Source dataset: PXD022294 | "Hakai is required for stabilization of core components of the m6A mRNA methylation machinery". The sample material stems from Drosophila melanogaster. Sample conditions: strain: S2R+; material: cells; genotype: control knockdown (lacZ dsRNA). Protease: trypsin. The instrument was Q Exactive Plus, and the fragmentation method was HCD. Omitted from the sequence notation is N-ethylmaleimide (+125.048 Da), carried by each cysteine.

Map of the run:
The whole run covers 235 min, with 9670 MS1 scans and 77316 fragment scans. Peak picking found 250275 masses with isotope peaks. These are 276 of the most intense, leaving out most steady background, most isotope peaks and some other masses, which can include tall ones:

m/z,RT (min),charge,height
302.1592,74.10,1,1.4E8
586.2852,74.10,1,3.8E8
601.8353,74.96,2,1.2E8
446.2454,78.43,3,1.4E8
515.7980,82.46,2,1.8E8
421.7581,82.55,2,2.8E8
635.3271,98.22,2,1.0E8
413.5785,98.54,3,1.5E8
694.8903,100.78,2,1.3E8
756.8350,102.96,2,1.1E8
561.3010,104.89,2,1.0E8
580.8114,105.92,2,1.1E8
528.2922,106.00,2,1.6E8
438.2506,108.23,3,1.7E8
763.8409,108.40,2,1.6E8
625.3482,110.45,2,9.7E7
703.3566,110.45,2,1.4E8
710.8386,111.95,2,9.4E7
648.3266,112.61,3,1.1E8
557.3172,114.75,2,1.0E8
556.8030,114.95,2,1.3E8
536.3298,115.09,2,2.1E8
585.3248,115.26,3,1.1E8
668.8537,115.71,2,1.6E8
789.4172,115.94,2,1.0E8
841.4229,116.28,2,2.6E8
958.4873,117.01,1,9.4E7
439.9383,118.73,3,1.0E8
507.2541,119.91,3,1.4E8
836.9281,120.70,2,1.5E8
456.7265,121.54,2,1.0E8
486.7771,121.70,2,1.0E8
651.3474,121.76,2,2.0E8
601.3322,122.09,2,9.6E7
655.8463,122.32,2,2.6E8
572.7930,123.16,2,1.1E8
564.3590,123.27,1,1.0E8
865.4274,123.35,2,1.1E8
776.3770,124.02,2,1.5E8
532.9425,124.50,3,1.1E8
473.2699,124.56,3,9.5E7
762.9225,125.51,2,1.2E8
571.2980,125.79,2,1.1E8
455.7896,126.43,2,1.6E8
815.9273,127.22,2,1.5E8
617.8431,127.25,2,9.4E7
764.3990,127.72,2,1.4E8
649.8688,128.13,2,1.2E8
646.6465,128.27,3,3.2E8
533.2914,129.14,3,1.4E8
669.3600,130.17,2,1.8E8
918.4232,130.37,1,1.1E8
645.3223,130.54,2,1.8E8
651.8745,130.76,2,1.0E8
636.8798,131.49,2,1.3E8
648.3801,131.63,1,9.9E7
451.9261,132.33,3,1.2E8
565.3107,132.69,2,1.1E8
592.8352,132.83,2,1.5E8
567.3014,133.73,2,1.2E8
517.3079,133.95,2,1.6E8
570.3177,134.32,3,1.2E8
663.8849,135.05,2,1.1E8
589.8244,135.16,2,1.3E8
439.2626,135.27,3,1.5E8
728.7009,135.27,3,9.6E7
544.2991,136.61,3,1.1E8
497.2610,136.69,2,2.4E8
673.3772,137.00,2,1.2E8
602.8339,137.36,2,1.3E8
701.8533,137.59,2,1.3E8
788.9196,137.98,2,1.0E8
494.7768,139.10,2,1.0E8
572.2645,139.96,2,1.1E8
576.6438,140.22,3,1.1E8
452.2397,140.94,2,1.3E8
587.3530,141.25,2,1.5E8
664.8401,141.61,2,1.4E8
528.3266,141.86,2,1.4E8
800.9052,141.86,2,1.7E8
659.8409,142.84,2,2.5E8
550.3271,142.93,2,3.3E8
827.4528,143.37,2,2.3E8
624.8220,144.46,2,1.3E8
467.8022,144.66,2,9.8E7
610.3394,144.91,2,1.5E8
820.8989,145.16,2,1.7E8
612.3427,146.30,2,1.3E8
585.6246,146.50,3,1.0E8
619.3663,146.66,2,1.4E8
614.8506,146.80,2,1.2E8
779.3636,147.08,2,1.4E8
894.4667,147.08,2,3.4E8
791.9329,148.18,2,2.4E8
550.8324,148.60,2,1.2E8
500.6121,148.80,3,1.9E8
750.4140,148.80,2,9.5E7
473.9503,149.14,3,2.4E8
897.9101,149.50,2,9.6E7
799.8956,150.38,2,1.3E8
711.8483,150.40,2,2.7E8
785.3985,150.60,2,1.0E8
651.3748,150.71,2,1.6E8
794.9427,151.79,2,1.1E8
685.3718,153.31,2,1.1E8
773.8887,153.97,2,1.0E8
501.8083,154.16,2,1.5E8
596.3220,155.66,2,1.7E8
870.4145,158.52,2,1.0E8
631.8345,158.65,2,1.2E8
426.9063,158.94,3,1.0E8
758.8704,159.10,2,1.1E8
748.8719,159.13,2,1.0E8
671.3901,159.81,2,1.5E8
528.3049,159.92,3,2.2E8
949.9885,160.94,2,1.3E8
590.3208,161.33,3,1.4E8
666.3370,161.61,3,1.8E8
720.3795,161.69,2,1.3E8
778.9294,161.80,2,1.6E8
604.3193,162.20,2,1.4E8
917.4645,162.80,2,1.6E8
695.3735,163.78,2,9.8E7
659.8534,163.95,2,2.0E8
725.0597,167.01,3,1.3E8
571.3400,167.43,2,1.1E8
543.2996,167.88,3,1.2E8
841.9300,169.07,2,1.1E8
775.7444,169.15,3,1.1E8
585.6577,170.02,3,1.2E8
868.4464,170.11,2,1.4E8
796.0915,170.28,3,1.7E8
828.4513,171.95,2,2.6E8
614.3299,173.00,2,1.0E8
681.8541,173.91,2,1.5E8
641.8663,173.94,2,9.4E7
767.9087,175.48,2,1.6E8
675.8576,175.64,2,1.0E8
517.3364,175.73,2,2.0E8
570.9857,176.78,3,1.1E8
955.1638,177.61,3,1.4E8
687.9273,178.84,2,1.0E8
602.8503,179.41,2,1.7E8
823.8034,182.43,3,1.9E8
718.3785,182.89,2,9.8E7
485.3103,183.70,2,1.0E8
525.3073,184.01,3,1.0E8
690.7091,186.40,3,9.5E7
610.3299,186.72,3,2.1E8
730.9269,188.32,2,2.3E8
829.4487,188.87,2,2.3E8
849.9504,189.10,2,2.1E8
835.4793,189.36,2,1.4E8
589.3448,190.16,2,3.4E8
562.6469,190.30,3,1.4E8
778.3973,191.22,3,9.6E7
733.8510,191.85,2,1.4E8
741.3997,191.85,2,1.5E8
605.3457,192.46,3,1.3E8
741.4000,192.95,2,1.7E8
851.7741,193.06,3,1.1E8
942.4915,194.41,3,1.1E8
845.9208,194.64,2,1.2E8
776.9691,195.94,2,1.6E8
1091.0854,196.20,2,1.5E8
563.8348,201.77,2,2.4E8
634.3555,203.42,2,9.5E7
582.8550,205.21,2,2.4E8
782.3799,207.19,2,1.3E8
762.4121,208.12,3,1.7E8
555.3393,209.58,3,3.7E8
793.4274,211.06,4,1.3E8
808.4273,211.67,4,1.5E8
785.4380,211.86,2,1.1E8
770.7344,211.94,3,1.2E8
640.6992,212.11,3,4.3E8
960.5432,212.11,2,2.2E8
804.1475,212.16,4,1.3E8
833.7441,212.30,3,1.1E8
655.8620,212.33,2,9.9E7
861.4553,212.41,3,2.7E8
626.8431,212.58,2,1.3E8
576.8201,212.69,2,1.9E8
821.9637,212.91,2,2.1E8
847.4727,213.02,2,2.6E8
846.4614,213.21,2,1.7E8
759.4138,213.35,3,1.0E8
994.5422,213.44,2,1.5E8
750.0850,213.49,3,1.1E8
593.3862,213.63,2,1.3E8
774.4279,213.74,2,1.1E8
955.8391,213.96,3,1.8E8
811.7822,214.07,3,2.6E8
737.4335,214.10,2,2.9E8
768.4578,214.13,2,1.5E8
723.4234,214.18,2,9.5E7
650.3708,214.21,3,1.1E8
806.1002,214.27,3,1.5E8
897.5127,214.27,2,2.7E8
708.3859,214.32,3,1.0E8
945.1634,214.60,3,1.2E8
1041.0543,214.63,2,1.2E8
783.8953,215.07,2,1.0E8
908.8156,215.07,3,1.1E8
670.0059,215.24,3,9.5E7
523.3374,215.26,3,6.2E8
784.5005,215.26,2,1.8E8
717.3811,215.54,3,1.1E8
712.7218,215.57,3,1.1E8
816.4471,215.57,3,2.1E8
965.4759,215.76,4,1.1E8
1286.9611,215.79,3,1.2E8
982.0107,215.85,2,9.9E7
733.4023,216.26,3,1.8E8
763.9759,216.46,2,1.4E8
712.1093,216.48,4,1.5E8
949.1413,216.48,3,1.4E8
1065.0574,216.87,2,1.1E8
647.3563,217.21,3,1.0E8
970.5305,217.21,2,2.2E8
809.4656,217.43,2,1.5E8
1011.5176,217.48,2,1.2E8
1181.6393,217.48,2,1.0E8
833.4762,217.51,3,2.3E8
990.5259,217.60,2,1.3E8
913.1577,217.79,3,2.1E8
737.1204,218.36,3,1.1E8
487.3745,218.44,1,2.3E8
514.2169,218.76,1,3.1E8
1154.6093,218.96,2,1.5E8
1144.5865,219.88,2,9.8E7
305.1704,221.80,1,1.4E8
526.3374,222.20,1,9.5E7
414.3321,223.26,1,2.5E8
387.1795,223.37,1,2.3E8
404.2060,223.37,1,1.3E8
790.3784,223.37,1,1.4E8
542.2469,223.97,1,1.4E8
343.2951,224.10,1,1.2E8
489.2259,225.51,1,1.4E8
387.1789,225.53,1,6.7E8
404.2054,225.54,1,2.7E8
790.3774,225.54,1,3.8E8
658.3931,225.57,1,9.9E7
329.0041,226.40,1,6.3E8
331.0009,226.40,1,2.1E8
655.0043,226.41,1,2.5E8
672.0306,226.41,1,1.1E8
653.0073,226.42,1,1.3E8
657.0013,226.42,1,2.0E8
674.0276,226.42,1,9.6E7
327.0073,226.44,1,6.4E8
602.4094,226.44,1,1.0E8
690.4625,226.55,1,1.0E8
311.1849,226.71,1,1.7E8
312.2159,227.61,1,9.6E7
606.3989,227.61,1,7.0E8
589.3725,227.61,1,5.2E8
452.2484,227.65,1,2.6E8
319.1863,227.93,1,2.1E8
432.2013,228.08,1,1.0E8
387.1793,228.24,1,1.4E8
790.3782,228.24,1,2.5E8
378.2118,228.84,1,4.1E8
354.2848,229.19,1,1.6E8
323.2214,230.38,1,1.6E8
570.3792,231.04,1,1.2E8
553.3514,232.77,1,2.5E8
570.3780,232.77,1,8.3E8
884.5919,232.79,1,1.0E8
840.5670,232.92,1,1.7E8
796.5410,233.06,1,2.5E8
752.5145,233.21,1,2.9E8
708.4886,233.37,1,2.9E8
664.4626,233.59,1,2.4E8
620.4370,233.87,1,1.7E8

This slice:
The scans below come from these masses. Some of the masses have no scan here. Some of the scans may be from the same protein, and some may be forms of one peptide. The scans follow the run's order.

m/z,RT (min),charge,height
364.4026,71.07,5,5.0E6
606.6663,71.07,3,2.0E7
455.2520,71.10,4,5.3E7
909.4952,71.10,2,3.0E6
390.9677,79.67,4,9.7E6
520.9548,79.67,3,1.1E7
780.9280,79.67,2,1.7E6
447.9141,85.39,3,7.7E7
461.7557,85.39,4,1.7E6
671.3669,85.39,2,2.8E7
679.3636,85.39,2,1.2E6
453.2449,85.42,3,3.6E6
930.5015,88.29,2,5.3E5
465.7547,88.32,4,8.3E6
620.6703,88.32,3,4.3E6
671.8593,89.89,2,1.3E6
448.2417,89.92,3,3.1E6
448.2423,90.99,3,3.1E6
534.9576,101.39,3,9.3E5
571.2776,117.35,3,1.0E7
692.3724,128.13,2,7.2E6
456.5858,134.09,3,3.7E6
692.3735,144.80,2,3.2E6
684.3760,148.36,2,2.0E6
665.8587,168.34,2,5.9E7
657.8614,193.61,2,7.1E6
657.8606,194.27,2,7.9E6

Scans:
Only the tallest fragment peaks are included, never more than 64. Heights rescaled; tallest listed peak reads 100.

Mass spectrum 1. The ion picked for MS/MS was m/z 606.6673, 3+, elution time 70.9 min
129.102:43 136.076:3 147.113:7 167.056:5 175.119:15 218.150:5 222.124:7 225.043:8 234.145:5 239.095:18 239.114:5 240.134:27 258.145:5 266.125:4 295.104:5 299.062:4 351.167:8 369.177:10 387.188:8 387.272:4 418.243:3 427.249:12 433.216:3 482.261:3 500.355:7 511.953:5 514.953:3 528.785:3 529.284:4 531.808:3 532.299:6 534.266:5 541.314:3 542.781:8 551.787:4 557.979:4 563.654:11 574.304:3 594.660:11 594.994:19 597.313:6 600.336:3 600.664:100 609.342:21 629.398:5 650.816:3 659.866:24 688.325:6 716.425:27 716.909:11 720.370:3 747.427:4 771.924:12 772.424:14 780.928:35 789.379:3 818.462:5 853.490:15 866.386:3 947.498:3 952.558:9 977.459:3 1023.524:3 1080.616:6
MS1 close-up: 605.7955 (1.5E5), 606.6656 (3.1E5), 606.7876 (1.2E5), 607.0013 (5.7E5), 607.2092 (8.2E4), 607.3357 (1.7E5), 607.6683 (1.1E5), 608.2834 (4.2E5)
ID: EKELTHQVHSEILVR
Match probability: 99%
Ion assignments:
* 175.12 = y1
* 239.11 = internal TH
* 240.13 = b2-H2O
* 258.15 = b2
* 266.13 = internal HQ
* 369.18 = b3-H2O
* 387.19 = b3
* 387.27 = y3
* 418.24 = y7-H2O^2
* 427.25 = y7^2
* 482.26 = b4-H2O
* 500.36 = y4
* 531.81 = y9-H2O^2
* 532.30 = y9-NH3^2
* 542.78 = b9-H2O^2
* 551.79 = b9^2
* 563.65 = y14^3
* 600.34 = y10-H2O^2
* 600.66 = p-H2O^3
* 609.34 = y10^2
* 629.40 = y5
* 650.82 = b11-H2O^2
* 659.87 = y11^2
* 716.43 = y6
* 720.37 = b6-H2O
* 771.92 = y13-H2O^2
* 772.42 = y13-H2O^2 M+1
* 780.93 = y13^2
* 853.49 = y7
* 947.50 = b8-H2O
* 952.56 = y8
* 1080.62 = y9

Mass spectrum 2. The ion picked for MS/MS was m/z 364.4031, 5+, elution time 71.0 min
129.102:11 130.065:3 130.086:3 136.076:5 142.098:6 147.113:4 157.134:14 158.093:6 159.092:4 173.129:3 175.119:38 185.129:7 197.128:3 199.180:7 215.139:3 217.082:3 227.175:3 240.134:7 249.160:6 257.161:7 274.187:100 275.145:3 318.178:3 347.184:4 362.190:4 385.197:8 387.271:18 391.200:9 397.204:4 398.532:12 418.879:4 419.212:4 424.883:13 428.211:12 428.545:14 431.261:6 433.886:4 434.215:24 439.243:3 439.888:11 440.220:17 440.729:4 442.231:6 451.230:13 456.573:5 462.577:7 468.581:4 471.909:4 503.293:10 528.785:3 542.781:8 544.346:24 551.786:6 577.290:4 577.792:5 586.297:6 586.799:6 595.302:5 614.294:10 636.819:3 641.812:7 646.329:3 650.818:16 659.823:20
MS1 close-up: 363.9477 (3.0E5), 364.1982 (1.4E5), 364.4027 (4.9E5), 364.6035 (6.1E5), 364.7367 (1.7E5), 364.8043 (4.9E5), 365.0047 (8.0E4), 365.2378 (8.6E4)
Same neutral mass as scan 1, at another charge and at about the same time. The peaks in common include scan 1's b9^2, y1 and y3.
ID: EKELTHQVHSEILVR
Match probability: 90%
Ion assignments:
* 158.09 = y1-NH3
* 175.12 = y1
* 197.13 = internal LT-H2O
* 199.18 = internal IL-CO
* 215.14 = internal LT
* 217.08 = internal SE
* 227.18 = internal IL
* 240.13 = b2-H2O
* 257.16 = y2-NH3
* 274.19 = y2
* 387.27 = y3
* 397.20 = b10^3
* 440.22 = b11^3
* 542.78 = b9-H2O^2
* 551.79 = b9^2
* 586.30 = b10-H2O^2
* 586.80 = b10-H2O^2 M+1
* 595.30 = b10^2
* 650.82 = b11-H2O^2
* 659.82 = b11^2

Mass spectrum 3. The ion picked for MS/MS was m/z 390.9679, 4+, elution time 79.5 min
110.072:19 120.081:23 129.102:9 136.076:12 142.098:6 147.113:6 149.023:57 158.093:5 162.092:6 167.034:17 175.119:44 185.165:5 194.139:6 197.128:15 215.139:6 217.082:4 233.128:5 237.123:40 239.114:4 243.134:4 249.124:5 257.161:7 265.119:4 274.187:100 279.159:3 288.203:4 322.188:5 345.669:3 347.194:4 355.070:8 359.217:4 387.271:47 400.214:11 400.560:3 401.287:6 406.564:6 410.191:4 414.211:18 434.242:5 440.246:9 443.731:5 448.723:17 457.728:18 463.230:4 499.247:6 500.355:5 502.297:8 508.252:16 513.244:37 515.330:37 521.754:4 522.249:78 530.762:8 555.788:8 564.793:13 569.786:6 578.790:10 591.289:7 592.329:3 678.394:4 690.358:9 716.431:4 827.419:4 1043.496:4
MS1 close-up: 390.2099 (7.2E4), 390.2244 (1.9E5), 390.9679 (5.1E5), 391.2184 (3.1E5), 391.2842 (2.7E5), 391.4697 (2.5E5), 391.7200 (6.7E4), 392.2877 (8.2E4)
Compared with scan 2, the neutral mass is about 257.14 Da lighter. Shared peaks include that scan's y1, y2 and y3.
ID: ELTHQVHSEILVR
Match probability: 99%
Ion assignments:
* 110.07 = H immonium
* 158.09 = y1-NH3
* 175.12 = y1
* 194.14 = y3^2
* 215.14 = a2
* 217.08 = internal SE
* 239.11 = internal TH
* 243.13 = b2
* 257.16 = y2-NH3
* 274.19 = y2
* 387.27 = y3
* 406.56 = y10^3
* 414.21 = b7-H2O^2
* 440.25 = y11^3
* 457.73 = b8-H2O^2
* 463.23 = b4-H2O
* 500.36 = y4
* 522.25 = b9-H2O^2
* 578.79 = b10-H2O^2
* 591.29 = b5-H2O
* 690.36 = b6-H2O
* 716.43 = y6
* 827.42 = b7-H2O
* 1043.50 = b9-H2O

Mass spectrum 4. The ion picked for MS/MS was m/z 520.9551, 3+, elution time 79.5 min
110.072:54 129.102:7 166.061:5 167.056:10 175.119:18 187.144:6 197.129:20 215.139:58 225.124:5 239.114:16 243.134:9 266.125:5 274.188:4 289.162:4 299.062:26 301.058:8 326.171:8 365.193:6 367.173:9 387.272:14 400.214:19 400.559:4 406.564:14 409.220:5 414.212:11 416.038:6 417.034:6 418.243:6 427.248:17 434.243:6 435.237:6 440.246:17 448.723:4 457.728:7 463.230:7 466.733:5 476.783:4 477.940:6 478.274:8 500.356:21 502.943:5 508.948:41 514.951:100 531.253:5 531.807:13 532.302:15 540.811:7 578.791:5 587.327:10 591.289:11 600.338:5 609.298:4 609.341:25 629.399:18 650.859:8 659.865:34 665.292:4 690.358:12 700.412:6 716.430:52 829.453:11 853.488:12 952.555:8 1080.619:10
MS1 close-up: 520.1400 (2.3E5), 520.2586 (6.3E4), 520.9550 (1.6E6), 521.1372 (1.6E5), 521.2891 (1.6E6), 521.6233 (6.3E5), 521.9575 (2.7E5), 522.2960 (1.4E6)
The same neutral mass as scan 3, at another charge and at about the same time. Recurring here: that scan's b2, y1, y2, y3, y4, y6, y10^3 and y11^3.
ID: ELTHQVHSEILVR
Match probability: 99%
Ion assignments:
* 110.07 = H immonium
* 175.12 = y1
* 215.14 = a2
* 225.12 = b2-H2O
* 239.11 = internal TH
* 243.13 = b2
* 266.13 = internal HQ
* 274.19 = y2
* 326.17 = b3-H2O
* 365.19 = internal HQV
* 367.17 = internal THQ
* 387.27 = y3
* 406.56 = y10^3
* 414.21 = b7-H2O^2
* 418.24 = y7-H2O^2
* 427.25 = y7^2
* 440.25 = y11^3
* 457.73 = b8-H2O^2
* 463.23 = b4-H2O
* 466.73 = b8^2
* 476.78 = y8^2
* 477.94 = y12^3
* 478.27 = y12^3 M+1
* 500.36 = y4
* 514.95 = p-H2O^3
* 531.25 = b9^2
* 531.81 = y9-H2O^2
* 532.30 = y9-NH3^2
* 540.81 = y9^2
* 578.79 = b10-H2O^2
* 591.29 = b5-H2O
* 600.34 = y10-H2O^2
* 609.30 = b5
* 609.34 = y10^2
* 629.40 = y5
* 650.86 = y11-H2O^2
* 659.87 = y11^2
* 690.36 = b6-H2O
* 716.43 = y6
* 853.49 = y7
* 952.56 = y8
* 1080.62 = y9

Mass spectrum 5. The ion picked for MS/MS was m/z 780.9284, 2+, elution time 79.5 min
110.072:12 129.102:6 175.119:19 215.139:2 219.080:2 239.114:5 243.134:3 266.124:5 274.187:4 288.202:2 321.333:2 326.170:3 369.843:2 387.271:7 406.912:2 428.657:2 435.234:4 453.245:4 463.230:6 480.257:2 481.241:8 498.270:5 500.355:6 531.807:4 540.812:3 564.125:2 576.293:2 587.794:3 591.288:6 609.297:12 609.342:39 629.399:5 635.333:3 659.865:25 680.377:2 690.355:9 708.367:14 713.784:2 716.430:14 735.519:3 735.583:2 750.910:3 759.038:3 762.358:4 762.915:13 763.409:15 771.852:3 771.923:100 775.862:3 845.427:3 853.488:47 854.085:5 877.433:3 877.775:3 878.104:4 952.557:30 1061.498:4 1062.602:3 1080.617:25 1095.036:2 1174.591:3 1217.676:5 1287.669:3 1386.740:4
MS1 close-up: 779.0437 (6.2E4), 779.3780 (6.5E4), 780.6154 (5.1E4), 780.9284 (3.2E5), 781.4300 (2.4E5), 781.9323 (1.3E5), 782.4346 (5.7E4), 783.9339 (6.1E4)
The same neutral mass as scan 3, at another charge and at about the same time. Shared peaks include that scan's b2, y1, y2, y3, y4 and y6.
ID: ELTHQVHSEILVR
Match probability: 99%
Ion assignments:
* 110.07 = H immonium
* 175.12 = y1
* 215.14 = a2
* 239.11 = internal TH
* 243.13 = b2
* 266.12 = internal HQ
* 274.19 = y2
* 326.17 = b3-H2O
* 387.27 = y3
* 453.25 = a4
* 463.23 = b4-H2O
* 480.26 = internal LTHQ
* 481.24 = b4
* 500.36 = y4
* 531.81 = y9-H2O^2
* 540.81 = y9^2
* 587.79 = b10^2
* 591.29 = b5-H2O
* 609.30 = b5
* 609.34 = y10^2
* 629.40 = y5
* 635.33 = b11-H2O^2
* 659.87 = y11^2
* 680.38 = a6
* 690.36 = b6-H2O
* 708.37 = b6
* 716.43 = y6
* 771.92 = p-H2O^2
* 845.43 = b7
* 853.49 = y7
* 952.56 = y8
* 1061.50 = b9
* 1062.60 = y9-H2O
* 1080.62 = y9
* 1174.59 = b10
* 1217.68 = y10
* 1287.67 = b11
* 1386.74 = b12

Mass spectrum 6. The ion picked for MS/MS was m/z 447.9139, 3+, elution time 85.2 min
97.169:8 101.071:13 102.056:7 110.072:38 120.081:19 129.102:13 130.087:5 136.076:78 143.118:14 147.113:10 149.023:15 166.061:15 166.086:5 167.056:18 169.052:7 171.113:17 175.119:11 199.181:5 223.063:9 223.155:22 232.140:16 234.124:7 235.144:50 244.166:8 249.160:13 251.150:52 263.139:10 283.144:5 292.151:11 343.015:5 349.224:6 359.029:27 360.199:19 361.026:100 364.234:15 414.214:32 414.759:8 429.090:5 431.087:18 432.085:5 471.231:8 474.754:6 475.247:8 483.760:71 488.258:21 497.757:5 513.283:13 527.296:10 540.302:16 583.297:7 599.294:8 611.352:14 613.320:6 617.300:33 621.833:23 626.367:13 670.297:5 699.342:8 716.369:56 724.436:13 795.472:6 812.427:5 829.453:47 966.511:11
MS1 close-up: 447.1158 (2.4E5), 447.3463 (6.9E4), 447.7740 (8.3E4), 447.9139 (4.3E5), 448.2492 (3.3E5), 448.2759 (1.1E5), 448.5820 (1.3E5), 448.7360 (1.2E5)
ID: VYIHIVEQQGR
Match probability: 99%
Ion assignments:
* 101.07 = Q immonium
* 102.06 = E immonium
* 110.07 = H immonium
* 136.08 = Y immonium
* 175.12 = y1
* 223.16 = internal IH-CO
* 232.14 = y2
* 235.14 = a2
* 251.15 = internal IH
* 263.14 = b2
* 360.20 = y3
* 364.23 = internal IHI
* 414.21 = internal YIH
* 471.23 = y4-NH3
* 474.75 = y8-H2O^2
* 475.25 = y8-NH3^2
* 483.76 = y8^2
* 488.26 = y4
* 513.28 = b4
* 527.30 = internal YIHI
* 540.30 = y9^2
* 599.29 = y5-H2O
* 613.32 = y10-NH3^2
* 617.30 = y5
* 621.83 = y10^2
* 626.37 = b5
* 699.34 = y6-NH3
* 716.37 = y6
* 812.43 = y7-NH3
* 829.45 = y7
* 966.51 = y8

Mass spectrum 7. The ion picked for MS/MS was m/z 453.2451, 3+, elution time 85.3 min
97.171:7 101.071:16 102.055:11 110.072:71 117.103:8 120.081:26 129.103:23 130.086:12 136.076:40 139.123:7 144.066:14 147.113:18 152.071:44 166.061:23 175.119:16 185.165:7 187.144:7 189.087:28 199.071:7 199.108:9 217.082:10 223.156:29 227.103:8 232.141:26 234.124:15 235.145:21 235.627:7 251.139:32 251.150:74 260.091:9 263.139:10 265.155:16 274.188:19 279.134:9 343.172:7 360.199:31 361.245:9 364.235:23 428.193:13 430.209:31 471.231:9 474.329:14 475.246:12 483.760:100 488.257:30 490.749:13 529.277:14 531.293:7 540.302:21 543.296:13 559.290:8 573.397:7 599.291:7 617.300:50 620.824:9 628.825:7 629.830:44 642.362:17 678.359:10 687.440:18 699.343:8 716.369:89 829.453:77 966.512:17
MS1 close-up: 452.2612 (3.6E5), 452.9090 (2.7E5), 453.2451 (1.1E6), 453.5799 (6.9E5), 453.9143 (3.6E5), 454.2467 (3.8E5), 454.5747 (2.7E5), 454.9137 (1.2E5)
ID: no peptide assigned

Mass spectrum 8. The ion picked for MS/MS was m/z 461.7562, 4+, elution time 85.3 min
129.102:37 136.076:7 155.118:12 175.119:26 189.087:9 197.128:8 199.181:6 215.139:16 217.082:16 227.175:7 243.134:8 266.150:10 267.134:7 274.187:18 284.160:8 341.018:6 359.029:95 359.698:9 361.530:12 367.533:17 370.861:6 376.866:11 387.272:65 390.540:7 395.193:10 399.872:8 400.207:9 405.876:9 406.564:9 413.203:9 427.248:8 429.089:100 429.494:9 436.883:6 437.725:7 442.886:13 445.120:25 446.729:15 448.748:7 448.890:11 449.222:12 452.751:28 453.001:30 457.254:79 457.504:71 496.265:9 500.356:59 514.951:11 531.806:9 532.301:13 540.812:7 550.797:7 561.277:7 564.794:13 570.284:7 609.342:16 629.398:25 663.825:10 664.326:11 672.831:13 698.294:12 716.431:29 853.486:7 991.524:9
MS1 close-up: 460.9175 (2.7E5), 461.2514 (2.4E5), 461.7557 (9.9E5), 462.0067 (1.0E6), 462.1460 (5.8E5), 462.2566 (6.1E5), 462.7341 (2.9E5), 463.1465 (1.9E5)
Relative to scan 1, the neutral mass is about 26.02 Da heavier. Recurring here: scan 1's y1, y3, y4, y5, y6, y7, y7^2 and y10^2. Shifted by that mass, divided by the ion's charge: that scan's b2 to 284.16, b3 to 413.20, b9^2 to 564.79.
ID: (+26)-EKELTHQVHSEILVR
Match probability: 80%
Ion assignments:
* 175.12 = y1
* 189.09 = internal SE-CO
* 197.13 = internal LT-H2O
* 199.18 = internal IL-CO
* 215.14 = internal LT
* 217.08 = internal SE
* 227.18 = internal IL
* 243.13 = internal EL
* 266.15 = b2-H2O
* 267.13 = b2-NH3
* 274.19 = y2
* 284.16 = b2
* 376.87 = b9^3
* 387.27 = y3
* 395.19 = b3-H2O
* 405.88 = b10^3
* 406.56 = y10^3
* 413.20 = b3
* 427.25 = y7^2
* 437.73 = b7-H2O^2
* 446.73 = b7^2
* 448.89 = b11^3
* 449.22 = b11^3 M+1
* 457.25 = p-H2O^4
* 457.50 = p-NH3^4
* 496.27 = b8^2
* 500.36 = y4
* 531.81 = y9-H2O^2
* 532.30 = y9-NH3^2
* 540.81 = y9^2
* 564.79 = b9^2
* 609.34 = y10^2
* 629.40 = y5
* 663.83 = b11-H2O^2
* 664.33 = b11-H2O^2 M+1
* 672.83 = b11^2
* 716.43 = y6
* 853.49 = y7
* 991.52 = b8

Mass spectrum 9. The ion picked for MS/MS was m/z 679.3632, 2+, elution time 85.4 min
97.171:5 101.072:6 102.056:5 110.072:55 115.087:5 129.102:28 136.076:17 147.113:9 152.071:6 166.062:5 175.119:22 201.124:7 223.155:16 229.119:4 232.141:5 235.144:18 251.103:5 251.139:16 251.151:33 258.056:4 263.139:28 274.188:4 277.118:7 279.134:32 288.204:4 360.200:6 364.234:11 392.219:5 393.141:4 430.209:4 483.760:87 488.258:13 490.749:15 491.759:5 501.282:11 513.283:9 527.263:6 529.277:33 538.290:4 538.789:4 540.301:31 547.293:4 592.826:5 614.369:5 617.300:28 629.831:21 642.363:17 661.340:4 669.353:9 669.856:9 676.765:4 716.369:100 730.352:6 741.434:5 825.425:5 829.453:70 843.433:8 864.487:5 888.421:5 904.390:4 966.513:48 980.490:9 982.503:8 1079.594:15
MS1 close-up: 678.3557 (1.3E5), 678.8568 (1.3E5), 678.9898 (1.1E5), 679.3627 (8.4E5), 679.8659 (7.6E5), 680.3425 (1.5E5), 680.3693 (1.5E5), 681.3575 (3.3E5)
ID: not identified

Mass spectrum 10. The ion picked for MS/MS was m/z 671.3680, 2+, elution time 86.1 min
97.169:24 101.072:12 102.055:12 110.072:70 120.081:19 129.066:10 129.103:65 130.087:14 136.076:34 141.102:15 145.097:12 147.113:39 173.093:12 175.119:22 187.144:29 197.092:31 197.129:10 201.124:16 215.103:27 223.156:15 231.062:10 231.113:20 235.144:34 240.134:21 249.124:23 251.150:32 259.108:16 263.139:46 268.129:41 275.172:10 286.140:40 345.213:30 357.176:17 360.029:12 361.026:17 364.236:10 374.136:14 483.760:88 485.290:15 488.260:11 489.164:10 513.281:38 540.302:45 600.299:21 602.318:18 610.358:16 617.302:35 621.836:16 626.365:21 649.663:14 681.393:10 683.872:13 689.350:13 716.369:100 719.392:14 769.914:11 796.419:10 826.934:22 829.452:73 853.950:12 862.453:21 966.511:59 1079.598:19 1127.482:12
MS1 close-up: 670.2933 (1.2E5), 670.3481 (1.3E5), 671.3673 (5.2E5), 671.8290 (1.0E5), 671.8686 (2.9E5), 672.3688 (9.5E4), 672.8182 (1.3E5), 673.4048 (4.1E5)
Same neutral mass as scan 6, at another charge. Shared peaks include that scan's y4, y5, y6, y7, y8, y8^2, y9^2 and y10^2.
ID: VYIHIVEQQGR
Match probability: 99%
Ion assignments:
* 101.07 = Q immonium
* 102.06 = E immonium
* 110.07 = H immonium
* 136.08 = Y immonium
* 175.12 = y1
* 223.16 = internal IH-CO
* 235.14 = a2
* 251.15 = internal IH
* 263.14 = b2
* 357.18 = internal VEQ
* 364.24 = internal IHI
* 483.76 = y8^2
* 485.29 = a4
* 488.26 = y4
* 513.28 = b4
* 540.30 = y9^2
* 617.30 = y5
* 621.84 = y10^2
* 626.37 = b5
* 716.37 = y6
* 829.45 = y7
* 966.51 = y8
* 1079.60 = y9

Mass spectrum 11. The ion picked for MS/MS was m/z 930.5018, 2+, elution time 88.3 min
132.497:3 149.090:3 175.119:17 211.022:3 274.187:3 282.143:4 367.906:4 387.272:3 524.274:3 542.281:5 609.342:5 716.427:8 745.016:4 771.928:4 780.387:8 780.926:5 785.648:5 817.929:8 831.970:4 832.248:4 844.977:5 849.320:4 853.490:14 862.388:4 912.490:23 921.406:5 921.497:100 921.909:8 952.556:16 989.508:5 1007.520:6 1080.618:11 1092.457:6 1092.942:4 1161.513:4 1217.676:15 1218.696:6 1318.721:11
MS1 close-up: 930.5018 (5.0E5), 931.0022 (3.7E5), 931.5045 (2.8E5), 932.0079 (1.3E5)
Relative to scan 1, this peptide measures about 42.01 Da heavier. Shared peaks include scan 1's y1, y3, y6, y7, y8, y9, y10^2 and y13^2.
ID: (ac)-EKELTHQVHSEILVR
Match probability: 90%
Ion assignments:
* 175.12 = y1
* 274.19 = y2
* 282.14 = b2-H2O
* 387.27 = y3
* 524.27 = b4-H2O
* 542.28 = b4
* 609.34 = y10^2
* 716.43 = y6
* 771.93 = y13-H2O^2
* 780.39 = b6
* 780.93 = y13^2
* 844.98 = y14^2
* 853.49 = y7
* 921.50 = p-H2O^2
* 952.56 = y8
* 989.51 = b8-H2O
* 1007.52 = b8
* 1080.62 = y9
* 1217.68 = y10
* 1318.72 = y11

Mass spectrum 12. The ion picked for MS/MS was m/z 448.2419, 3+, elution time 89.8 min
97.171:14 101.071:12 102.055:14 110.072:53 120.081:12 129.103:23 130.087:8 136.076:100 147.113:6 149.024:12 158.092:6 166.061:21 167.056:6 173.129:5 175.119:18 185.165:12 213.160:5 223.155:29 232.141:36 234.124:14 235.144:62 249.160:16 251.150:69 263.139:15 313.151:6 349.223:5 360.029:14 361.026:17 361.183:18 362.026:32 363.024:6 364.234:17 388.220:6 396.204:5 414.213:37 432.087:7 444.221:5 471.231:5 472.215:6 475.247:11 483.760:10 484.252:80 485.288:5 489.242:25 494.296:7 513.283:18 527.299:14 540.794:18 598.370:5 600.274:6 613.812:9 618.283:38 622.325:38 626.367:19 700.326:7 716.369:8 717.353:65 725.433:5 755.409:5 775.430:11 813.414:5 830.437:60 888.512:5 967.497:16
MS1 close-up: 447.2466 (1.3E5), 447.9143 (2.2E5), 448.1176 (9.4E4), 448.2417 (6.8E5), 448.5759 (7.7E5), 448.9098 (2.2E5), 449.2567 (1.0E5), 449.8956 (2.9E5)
Against scan 10, this peptide measures about 0.98 Da heavier. The peaks in common include scan 10's b2, b4, b5 and y1. Moved by the same mass: scan 10's y4 to 489.24, y5 to 618.28, y6 to 717.35, y7 to 830.44, y8 to 967.50.
ID: VYIHIVEQQ(deam)GR
Match probability: 98%
Ion assignments:
* 101.07 = Q immonium
* 102.06 = E immonium
* 110.07 = H immonium
* 136.08 = Y immonium
* 158.09 = y1-NH3
* 175.12 = y1
* 185.17 = internal IV-CO
* 213.16 = internal IV
* 223.16 = internal IH-CO
* 232.14 = y2
* 235.14 = a2
* 251.15 = internal IH
* 263.14 = b2
* 361.18 = y3
* 364.23 = internal IHI
* 414.21 = internal YIH
* 471.23 = y4-H2O
* 472.22 = y4-NH3
* 475.25 = y8-H2O^2
* 484.25 = y8^2
* 485.29 = a4
* 489.24 = y4
* 513.28 = b4
* 527.30 = internal YIHI
* 540.79 = y9^2
* 598.37 = a5
* 600.27 = y5-H2O
* 613.81 = y10-NH3^2
* 618.28 = y5
* 622.33 = y10^2
* 626.37 = b5
* 700.33 = y6-NH3
* 717.35 = y6
* 725.43 = b6
* 813.41 = y7-NH3
* 830.44 = y7
* 967.50 = y8

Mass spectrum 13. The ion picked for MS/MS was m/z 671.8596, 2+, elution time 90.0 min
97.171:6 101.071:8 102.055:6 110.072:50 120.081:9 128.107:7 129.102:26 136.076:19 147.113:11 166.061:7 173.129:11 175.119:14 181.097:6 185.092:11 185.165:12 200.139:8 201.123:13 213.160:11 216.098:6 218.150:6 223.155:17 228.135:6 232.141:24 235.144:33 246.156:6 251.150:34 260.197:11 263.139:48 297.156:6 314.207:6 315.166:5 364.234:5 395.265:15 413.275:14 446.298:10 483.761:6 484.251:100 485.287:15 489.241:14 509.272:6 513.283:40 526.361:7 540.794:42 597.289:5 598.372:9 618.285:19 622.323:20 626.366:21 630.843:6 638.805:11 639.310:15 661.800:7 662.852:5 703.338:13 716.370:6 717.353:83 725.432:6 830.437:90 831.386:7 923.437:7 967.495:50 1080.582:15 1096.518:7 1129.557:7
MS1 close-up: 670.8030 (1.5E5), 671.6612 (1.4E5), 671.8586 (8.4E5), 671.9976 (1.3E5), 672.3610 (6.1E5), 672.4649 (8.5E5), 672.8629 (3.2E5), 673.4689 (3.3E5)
The same neutral mass as scan 12, at another charge and at about the same time. Shared peaks include that scan's y4, y5, y6, y7, y8, y8^2, y9^2 and y10^2.
ID: VYIHIVEQQ(deam)GR
Match probability: 70%
Other contenders: VYIHIVEQ(deam)QGR (25%)
The fragments leave the site open.
Ion assignments for the leading candidate:
* 101.07 = Q immonium
* 102.06 = E immonium
* 110.07 = H immonium
* 136.08 = Y immonium
* 175.12 = y1
* 185.17 = internal IV-CO
* 213.16 = internal IV
* 223.16 = internal IH-CO
* 232.14 = y2
* 235.14 = a2
* 251.15 = internal IH
* 263.14 = b2
* 364.23 = internal IHI
* 484.25 = y8^2
* 485.29 = a4
* 489.24 = y4
* 513.28 = b4
* 540.79 = y9^2
* 598.37 = a5
* 618.29 = y5
* 622.32 = y10^2
* 626.37 = b5
* 662.85 = p-H2O^2
* 717.35 = y6
* 725.43 = b6
* 830.44 = y7
* 967.50 = y8
* 1080.58 = y9

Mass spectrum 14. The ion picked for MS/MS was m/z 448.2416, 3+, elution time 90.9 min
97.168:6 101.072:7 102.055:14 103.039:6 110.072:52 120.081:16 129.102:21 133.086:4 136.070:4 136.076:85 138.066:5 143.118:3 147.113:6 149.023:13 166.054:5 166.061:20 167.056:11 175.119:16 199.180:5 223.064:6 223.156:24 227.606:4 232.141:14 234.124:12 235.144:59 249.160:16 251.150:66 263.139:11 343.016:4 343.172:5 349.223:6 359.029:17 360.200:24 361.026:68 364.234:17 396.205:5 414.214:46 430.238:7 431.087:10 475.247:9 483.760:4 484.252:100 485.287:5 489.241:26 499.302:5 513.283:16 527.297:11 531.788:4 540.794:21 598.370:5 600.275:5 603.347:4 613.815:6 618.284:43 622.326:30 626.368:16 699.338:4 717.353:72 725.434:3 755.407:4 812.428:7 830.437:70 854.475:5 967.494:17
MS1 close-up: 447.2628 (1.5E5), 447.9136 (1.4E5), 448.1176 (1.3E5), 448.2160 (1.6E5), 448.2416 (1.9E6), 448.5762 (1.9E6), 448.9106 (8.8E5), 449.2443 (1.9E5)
Same precursor as scan 12. A modification may sit on another residue here, which would move the fragments between the two sites. Shared peaks include scan 12's y4, y5, y6, y7, y8, y8^2, y9^2 and y10^2.
ID: VYIHIVEQ(deam)QGR
Match probability: 98%
Ion assignments:
* 101.07 = Q immonium
* 102.06 = E immonium
* 110.07 = H immonium
* 136.08 = Y immonium
* 175.12 = y1
* 223.16 = internal IH-CO
* 232.14 = y2
* 235.14 = a2
* 251.15 = internal IH
* 263.14 = b2
* 343.17 = y3-NH3
* 360.20 = y3
* 364.23 = internal IHI
* 414.21 = internal YIH
* 475.25 = y8-H2O^2
* 484.25 = y8^2
* 485.29 = a4
* 489.24 = y4
* 513.28 = b4
* 527.30 = internal YIHI
* 531.79 = y9-H2O^2
* 540.79 = y9^2
* 598.37 = a5
* 600.28 = y5-H2O
* 613.82 = y10-NH3^2
* 618.28 = y5
* 622.33 = y10^2
* 626.37 = b5
* 699.34 = y6-H2O
* 717.35 = y6
* 725.43 = b6
* 812.43 = y7-H2O
* 830.44 = y7
* 854.48 = b7
* 967.49 = y8

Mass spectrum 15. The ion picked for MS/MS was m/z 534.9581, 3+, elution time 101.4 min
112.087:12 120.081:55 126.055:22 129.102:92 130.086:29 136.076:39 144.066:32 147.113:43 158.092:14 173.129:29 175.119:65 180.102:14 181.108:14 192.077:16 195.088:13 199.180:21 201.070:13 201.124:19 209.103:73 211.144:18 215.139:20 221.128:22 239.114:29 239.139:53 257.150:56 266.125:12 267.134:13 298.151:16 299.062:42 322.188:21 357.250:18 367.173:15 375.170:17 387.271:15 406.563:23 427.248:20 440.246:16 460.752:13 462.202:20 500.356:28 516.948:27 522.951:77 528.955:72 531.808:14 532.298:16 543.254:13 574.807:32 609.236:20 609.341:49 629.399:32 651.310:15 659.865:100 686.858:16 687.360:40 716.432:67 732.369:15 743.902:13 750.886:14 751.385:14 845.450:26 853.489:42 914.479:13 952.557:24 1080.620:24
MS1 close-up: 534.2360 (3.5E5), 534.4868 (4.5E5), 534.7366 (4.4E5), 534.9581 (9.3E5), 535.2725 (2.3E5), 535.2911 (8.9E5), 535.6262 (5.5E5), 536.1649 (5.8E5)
Compared with scan 4, the neutral mass is about 42.01 Da heavier. The peaks in common include that scan's y7, y7^2, y8, y9, y10^2, y10^3, y11^2 and y11^3. Shifted by that mass: scan 4's b5 to 651.31.
ID: (ac)-ELTHQVHSEILVR
Match probability: 60%
Ion assignments:
* 112.09 = R-NH3 immonium
* 144.07 = a1
* 158.09 = y1-NH3
* 175.12 = y1
* 257.15 = a2
* 267.13 = b2-H2O
* 367.17 = internal THQ
* 387.27 = y3
* 406.56 = y10^3
* 427.25 = y7^2
* 440.25 = y11^3
* 500.36 = y4
* 528.96 = p-H2O^3
* 531.81 = y9-H2O^2
* 532.30 = y9-NH3^2
* 543.25 = b9-H2O^2
* 609.34 = y10^2
* 629.40 = y5
* 651.31 = b5
* 659.87 = y11^2
* 716.43 = y6
* 732.37 = b6-H2O
* 853.49 = y7
* 952.56 = y8
* 1080.62 = y9

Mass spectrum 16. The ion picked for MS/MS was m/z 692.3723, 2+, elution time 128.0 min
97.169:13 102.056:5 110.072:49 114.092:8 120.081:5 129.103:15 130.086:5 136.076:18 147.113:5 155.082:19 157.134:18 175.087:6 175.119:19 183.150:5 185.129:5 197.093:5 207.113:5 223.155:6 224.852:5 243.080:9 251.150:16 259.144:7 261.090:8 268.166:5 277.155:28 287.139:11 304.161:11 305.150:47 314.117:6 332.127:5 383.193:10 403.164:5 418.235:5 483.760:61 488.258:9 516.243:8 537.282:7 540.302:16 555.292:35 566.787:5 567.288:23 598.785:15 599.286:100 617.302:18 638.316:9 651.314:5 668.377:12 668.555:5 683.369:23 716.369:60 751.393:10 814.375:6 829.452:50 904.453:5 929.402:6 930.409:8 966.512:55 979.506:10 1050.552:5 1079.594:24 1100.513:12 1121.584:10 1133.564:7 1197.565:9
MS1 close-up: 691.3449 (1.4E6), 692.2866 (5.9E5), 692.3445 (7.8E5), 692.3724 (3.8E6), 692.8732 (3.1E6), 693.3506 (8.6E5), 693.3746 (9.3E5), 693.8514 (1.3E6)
Relative to scan 10, this peptide measures about 42.01 Da heavier. The peaks in common include scan 10's y4, y5, y6, y7, y8, y8^2, y9 and y9^2. Moved by the same mass: scan 10's b2 to 305.15, b4 to 555.29, b5 to 668.38.
ID: (ac)-VYIHIVEQQGR
Match probability: 80%
Ion assignments:
* 102.06 = E immonium
* 110.07 = H immonium
* 114.09 = a1
* 136.08 = Y immonium
* 175.12 = y1
* 223.16 = internal IH-CO
* 251.15 = internal IH
* 277.16 = a2
* 287.14 = b2-H2O
* 305.15 = b2
* 418.24 = b3
* 483.76 = y8^2
* 488.26 = y4
* 537.28 = b4-H2O
* 540.30 = y9^2
* 555.29 = b4
* 599.29 = y5-H2O
* 617.30 = y5
* 668.38 = b5
* 683.37 = p-H2O^2
* 716.37 = y6
* 829.45 = y7
* 966.51 = y8
* 1079.59 = y9

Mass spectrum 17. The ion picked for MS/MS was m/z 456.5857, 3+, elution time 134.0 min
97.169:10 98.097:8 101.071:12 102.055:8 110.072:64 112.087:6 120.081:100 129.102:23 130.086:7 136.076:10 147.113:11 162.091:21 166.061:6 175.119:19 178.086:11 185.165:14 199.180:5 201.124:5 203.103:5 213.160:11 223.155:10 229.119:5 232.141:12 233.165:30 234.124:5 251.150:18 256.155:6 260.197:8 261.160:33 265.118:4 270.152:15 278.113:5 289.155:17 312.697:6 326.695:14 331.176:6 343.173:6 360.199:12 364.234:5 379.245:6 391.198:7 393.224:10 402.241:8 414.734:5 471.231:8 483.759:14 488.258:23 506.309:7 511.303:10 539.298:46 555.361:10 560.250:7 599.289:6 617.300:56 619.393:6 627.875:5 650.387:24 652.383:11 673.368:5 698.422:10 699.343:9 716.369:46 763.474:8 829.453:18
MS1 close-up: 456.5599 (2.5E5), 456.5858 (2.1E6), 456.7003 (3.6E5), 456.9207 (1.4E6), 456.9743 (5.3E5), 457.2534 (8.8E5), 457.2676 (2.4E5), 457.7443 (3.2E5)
Compared with scan 10, this peptide measures about 26.01 Da heavier. Shared peaks include scan 10's y1, y4, y5, y6, y7 and y8^2. Moved by the same mass: that scan's b2 to 289.16, b4 to 539.30, b5 to 652.38.
ID: (+26)-VYIHIVEQQGR
Match probability: 90%
Ion assignments:
* 98.10 = a1
* 101.07 = Q immonium
* 102.06 = E immonium
* 110.07 = H immonium
* 112.09 = R-NH3 immonium
* 136.08 = Y immonium
* 175.12 = y1
* 185.17 = internal IV-CO
* 201.12 = internal VE-CO
* 213.16 = internal IV
* 223.16 = internal IH-CO
* 229.12 = internal VE
* 232.14 = y2
* 251.15 = internal IH
* 261.16 = a2
* 270.15 = b4^2
* 289.16 = b2
* 326.70 = b5^2
* 343.17 = y3-NH3
* 360.20 = y3
* 364.23 = internal IHI
* 402.24 = b3
* 471.23 = y4-NH3
* 483.76 = y8^2
* 488.26 = y4
* 511.30 = a4
* 539.30 = b4
* 599.29 = y5-H2O
* 617.30 = y5
* 652.38 = b5
* 699.34 = y6-NH3
* 716.37 = y6
* 829.45 = y7

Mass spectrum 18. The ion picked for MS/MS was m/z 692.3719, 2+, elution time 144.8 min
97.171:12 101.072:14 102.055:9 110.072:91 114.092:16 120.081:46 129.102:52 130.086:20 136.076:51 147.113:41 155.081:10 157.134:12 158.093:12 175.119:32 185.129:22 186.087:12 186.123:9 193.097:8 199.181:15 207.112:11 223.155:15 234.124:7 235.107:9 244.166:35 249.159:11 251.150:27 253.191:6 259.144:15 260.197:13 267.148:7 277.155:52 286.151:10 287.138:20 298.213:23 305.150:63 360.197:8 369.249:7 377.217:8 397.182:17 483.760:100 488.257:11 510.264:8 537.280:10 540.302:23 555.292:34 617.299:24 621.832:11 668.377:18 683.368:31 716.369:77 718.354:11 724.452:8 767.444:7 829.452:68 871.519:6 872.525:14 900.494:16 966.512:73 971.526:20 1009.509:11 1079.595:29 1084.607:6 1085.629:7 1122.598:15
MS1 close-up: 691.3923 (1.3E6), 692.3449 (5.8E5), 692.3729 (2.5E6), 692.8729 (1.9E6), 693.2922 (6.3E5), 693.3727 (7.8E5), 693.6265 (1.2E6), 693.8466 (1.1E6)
Against scan 10, the neutral mass is about 42.01 Da heavier. Shared peaks include scan 10's y5, y6, y7, y8, y8^2, y9, y9^2 and y10^2. Moved by the same mass: scan 10's b2 to 305.15, b4 to 555.29, b5 to 668.38.
ID: (ac)-VYIHIVEQQGR
Match probability: 80%
Ion assignments:
* 101.07 = Q immonium
* 102.06 = E immonium
* 110.07 = H immonium
* 114.09 = a1
* 136.08 = Y immonium
* 158.09 = y1-NH3
* 175.12 = y1
* 186.09 = internal QG
* 223.16 = internal IH-CO
* 251.15 = internal IH
* 277.16 = a2
* 287.14 = b2-H2O
* 305.15 = b2
* 360.20 = y3
* 483.76 = y8^2
* 488.26 = y4
* 537.28 = b4-H2O
* 540.30 = y9^2
* 555.29 = b4
* 617.30 = y5
* 621.83 = y10^2
* 668.38 = b5
* 683.37 = p-H2O^2
* 716.37 = y6
* 767.44 = b6
* 829.45 = y7
* 966.51 = y8
* 1079.60 = y9

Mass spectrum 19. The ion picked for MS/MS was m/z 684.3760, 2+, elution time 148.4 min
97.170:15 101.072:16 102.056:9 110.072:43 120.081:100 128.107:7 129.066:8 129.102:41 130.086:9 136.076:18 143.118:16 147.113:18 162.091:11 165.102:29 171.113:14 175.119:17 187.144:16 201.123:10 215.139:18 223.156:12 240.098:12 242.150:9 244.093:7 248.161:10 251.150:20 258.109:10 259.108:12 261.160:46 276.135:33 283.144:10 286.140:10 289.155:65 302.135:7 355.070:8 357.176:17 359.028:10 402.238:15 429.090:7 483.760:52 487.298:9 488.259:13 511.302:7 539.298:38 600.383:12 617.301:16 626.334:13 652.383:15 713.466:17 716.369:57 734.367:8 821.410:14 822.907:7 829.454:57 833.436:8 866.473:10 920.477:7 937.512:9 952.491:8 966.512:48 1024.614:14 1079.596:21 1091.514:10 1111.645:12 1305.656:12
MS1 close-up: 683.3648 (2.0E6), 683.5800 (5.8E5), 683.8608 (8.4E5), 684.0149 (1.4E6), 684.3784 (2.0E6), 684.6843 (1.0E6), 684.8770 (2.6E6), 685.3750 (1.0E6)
Same neutral mass as scan 17, at another charge, but 14 min later. Shared peaks include that scan's b4, b5, y1, y4, y5, y6, y7 and y8^2.
ID: (+26)-VYIHIVEQQGR
Match probability: 85%
Ion assignments:
* 101.07 = Q immonium
* 102.06 = E immonium
* 110.07 = H immonium
* 136.08 = Y immonium
* 175.12 = y1
* 223.16 = internal IH-CO
* 240.10 = internal EQ-H2O
* 251.15 = internal IH
* 258.11 = internal EQ
* 261.16 = a2
* 289.16 = b2
* 357.18 = internal VEQ
* 402.24 = b3
* 483.76 = y8^2
* 488.26 = y4
* 511.30 = a4
* 539.30 = b4
* 617.30 = y5
* 652.38 = b5
* 716.37 = y6
* 829.45 = y7
* 966.51 = y8
* 1079.60 = y9

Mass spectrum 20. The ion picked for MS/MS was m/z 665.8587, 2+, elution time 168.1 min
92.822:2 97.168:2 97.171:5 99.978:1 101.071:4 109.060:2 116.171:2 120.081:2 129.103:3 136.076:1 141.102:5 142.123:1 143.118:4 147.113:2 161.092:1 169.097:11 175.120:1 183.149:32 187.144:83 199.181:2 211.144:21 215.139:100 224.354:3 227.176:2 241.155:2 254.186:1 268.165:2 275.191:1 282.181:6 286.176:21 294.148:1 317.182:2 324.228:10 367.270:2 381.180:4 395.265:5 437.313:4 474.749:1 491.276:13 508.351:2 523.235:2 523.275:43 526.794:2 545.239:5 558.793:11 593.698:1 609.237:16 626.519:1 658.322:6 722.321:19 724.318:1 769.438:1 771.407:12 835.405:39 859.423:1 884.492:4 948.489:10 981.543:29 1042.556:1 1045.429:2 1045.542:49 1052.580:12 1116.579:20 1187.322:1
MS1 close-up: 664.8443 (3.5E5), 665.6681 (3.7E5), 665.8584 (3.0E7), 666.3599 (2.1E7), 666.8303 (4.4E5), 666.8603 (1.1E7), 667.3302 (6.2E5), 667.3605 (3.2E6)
ID: TLAPILICSM(ox)K
Match probability: 99%
Ion assignments:
* 129.10 = y1-H2O
* 141.10 = internal AP-CO
* 147.11 = y1
* 169.10 = internal AP
* 183.15 = internal PI-CO
* 187.14 = a2
* 199.18 = internal IL-CO
* 211.14 = internal PI
* 215.14 = b2
* 227.18 = internal IL
* 268.17 = b3-H2O
* 282.18 = internal LAP
* 286.18 = b3
* 294.15 = y2
* 317.18 = y3-CH4SO
* 324.23 = internal PIL
* 381.18 = y3
* 395.27 = internal LAPI
* 437.31 = internal PILI
* 474.75 = y7^2
* 491.28 = y8-CH4SO^2
* 523.28 = y8^2
* 526.79 = y9-CH4SO^2
* 545.24 = y4-CH4SO
* 558.79 = y9^2
* 609.24 = y4
* 658.32 = y5-CH4SO
* 722.32 = y5
* 771.41 = y6-CH4SO
* 835.41 = y6
* 884.49 = y7-CH4SO
* 948.49 = y7
* 981.54 = y8-CH4SO
* 1045.54 = y8
* 1052.58 = y9-CH4SO
* 1116.58 = y9

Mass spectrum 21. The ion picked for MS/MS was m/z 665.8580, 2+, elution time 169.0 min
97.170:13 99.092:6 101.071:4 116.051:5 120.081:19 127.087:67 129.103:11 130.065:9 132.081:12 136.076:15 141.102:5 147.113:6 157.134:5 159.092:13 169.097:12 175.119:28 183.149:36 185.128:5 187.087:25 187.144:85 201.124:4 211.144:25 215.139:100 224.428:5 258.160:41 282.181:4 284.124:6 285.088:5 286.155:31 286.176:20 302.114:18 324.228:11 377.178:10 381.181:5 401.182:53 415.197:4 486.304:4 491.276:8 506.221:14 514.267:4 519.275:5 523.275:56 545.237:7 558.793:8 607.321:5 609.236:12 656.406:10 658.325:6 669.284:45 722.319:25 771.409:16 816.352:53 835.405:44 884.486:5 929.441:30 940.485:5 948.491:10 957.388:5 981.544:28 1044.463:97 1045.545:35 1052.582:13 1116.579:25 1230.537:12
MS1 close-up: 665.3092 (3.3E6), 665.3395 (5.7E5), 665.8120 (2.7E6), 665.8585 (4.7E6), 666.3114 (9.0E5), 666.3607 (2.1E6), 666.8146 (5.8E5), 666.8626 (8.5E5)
Same precursor as scan 20. Shared peaks include scan 20's y4, y5, y6, y7, y8, y8^2, y9 and y9^2.
ID: TLAPILICSM(ox)K
Match probability: 99%
Ion assignments:
* 129.10 = y1-H2O
* 147.11 = y1
* 187.14 = a2
* 215.14 = b2
* 282.18 = internal LAP
* 286.18 = b3
* 324.23 = internal PIL
* 381.18 = y3
* 491.28 = y8-CH4SO^2
* 514.27 = y8-H2O^2
* 523.28 = y8^2
* 545.24 = y4-CH4SO
* 558.79 = y9^2
* 609.24 = y4
* 658.33 = y5-CH4SO
* 722.32 = y5
* 771.41 = y6-CH4SO
* 835.41 = y6
* 884.49 = y7-CH4SO
* 948.49 = y7
* 981.54 = y8-CH4SO
* 1045.55 = y8
* 1052.58 = y9-CH4SO
* 1116.58 = y9
Apparently also in the isolation window: VWDLFYESDR (2+), giving y1 175.12, b2 286.16, y3 377.18, b3 401.18, y4 506.22, y5 669.28, y6 816.35, y7 929.44, y8 1044.46, y9 1230.54

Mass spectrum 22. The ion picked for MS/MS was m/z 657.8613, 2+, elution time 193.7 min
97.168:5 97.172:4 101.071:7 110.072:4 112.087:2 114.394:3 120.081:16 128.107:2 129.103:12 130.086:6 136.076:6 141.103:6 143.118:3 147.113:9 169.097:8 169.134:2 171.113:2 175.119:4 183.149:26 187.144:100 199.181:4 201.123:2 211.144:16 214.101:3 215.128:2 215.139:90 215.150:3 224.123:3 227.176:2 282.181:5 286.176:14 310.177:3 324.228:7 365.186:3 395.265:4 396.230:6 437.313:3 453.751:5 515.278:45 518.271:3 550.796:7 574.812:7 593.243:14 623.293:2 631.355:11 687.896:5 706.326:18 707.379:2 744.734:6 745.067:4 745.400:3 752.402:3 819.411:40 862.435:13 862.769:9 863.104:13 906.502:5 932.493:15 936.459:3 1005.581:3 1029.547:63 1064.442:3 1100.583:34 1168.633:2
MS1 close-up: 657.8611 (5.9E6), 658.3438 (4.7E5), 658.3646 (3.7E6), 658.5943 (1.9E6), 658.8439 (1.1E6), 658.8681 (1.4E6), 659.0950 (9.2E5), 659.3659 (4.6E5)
Compared with scan 21, the neutral mass is about 15.99 Da lighter. The peaks in common include that scan's b2, b3 and y1. Moved by the same mass: scan 21's y3 to 365.19, y4 to 593.24, y5 to 706.33, y6 to 819.41, y7 to 932.49.
ID: TLAPILICSMK
Match probability: 99%
Ion assignments:
* 129.10 = y1-H2O
* 130.09 = y1-NH3
* 141.10 = internal AP-CO
* 147.11 = y1
* 169.10 = internal AP
* 183.15 = internal PI-CO
* 187.14 = a2
* 199.18 = internal IL-CO
* 211.14 = internal PI
* 215.14 = b2
* 227.18 = internal IL
* 282.18 = internal LAP
* 286.18 = b3
* 324.23 = internal PIL
* 365.19 = y3
* 395.27 = internal LAPI
* 437.31 = internal PILI
* 515.28 = y8^2
* 550.80 = y9^2
* 593.24 = y4
* 706.33 = y5
* 752.40 = internal PILICS
* 819.41 = y6
* 932.49 = y7
* 1029.55 = y8
* 1100.58 = y9

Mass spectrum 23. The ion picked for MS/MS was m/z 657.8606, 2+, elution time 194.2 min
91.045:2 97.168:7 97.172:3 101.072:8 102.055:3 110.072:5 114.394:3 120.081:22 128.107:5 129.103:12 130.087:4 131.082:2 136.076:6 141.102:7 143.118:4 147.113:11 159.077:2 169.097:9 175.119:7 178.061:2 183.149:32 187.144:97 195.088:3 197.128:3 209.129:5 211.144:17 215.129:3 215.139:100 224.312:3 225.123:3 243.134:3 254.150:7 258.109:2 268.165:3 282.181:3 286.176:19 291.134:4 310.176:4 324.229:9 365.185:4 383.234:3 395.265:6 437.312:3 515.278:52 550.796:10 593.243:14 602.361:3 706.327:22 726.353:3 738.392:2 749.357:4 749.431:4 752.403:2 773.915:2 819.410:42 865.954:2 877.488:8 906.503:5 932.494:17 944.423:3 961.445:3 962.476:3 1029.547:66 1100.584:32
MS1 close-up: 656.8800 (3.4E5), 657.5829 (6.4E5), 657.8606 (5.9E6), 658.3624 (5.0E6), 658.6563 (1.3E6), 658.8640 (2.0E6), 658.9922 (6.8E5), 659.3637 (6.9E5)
Same precursor as scan 22. The peaks in common include that scan's y4, y5, y6, y7, y8, y8^2, y9 and y9^2.
ID: TLAPILICSMK
Match probability: 99%
Ion assignments:
* 129.10 = y1-H2O
* 130.09 = y1-NH3
* 141.10 = internal AP-CO
* 147.11 = y1
* 169.10 = internal AP
* 183.15 = internal PI-CO
* 187.14 = a2
* 197.13 = b2-H2O
* 211.14 = internal PI
* 215.14 = b2
* 268.17 = b3-H2O
* 282.18 = internal LAP
* 286.18 = b3
* 324.23 = internal PIL
* 365.19 = y3
* 383.23 = b4
* 395.27 = internal LAPI
* 437.31 = internal PILI
* 515.28 = y8^2
* 550.80 = y9^2
* 593.24 = y4
* 706.33 = y5
* 752.40 = internal PILICS
* 819.41 = y6
* 932.49 = y7
* 1029.55 = y8
* 1100.58 = y9

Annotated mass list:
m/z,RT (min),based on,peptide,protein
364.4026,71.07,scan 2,EKELTHQVHSEILVR,Vinc
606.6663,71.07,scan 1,EKELTHQVHSEILVR,Vinc
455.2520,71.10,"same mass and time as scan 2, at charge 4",EKELTHQVHSEILVR,Vinc
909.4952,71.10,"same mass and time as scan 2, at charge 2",EKELTHQVHSEILVR,Vinc
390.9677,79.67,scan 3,ELTHQVHSEILVR,Vinc
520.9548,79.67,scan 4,ELTHQVHSEILVR,Vinc
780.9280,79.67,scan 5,ELTHQVHSEILVR,Vinc
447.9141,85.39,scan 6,VYIHIVEQQGR,Vinc
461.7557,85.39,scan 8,(+26)-EKELTHQVHSEILVR (uncertain),"Vinc, if the peptide is right"
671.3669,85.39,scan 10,VYIHIVEQQGR,Vinc
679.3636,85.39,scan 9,unknown,-
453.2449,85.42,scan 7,unknown,-
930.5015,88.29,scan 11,(ac)-EKELTHQVHSEILVR,Vinc
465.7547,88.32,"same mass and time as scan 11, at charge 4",(ac)-EKELTHQVHSEILVR,Vinc
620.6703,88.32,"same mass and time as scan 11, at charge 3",(ac)-EKELTHQVHSEILVR,Vinc
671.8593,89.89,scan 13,VYIHIVEQQ(deam)GR (site uncertain),Vinc
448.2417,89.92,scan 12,VYIHIVEQQ(deam)GR,Vinc
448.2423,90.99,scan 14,VYIHIVEQ(deam)QGR,Vinc
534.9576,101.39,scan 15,(ac)-ELTHQVHSEILVR (uncertain),"Vinc, if the peptide is right"
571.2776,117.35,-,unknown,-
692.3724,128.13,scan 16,(ac)-VYIHIVEQQGR (uncertain),"Vinc, if the peptide is right"
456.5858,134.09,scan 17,(+26)-VYIHIVEQQGR,Vinc
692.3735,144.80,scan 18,(ac)-VYIHIVEQQGR (uncertain),"Vinc, if the peptide is right"
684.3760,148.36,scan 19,(+26)-VYIHIVEQQGR,Vinc
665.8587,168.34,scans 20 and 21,TLAPILICSM(ox)K,Vinc
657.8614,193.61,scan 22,TLAPILICSMK,Vinc
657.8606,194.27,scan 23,TLAPILICSMK,Vinc

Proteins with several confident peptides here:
- Scans 1, 2, 3, 4, 5, 6, 10, 11, 12, 13, 14, 17, 19, 20, 21, 22 and 23: 4 peptides of Vinculin (Vinc, O46037). These scans cover residues 178-192 and 199-220 of its 961 residues. Scans 8, 15, 16 and 18 may belong here too.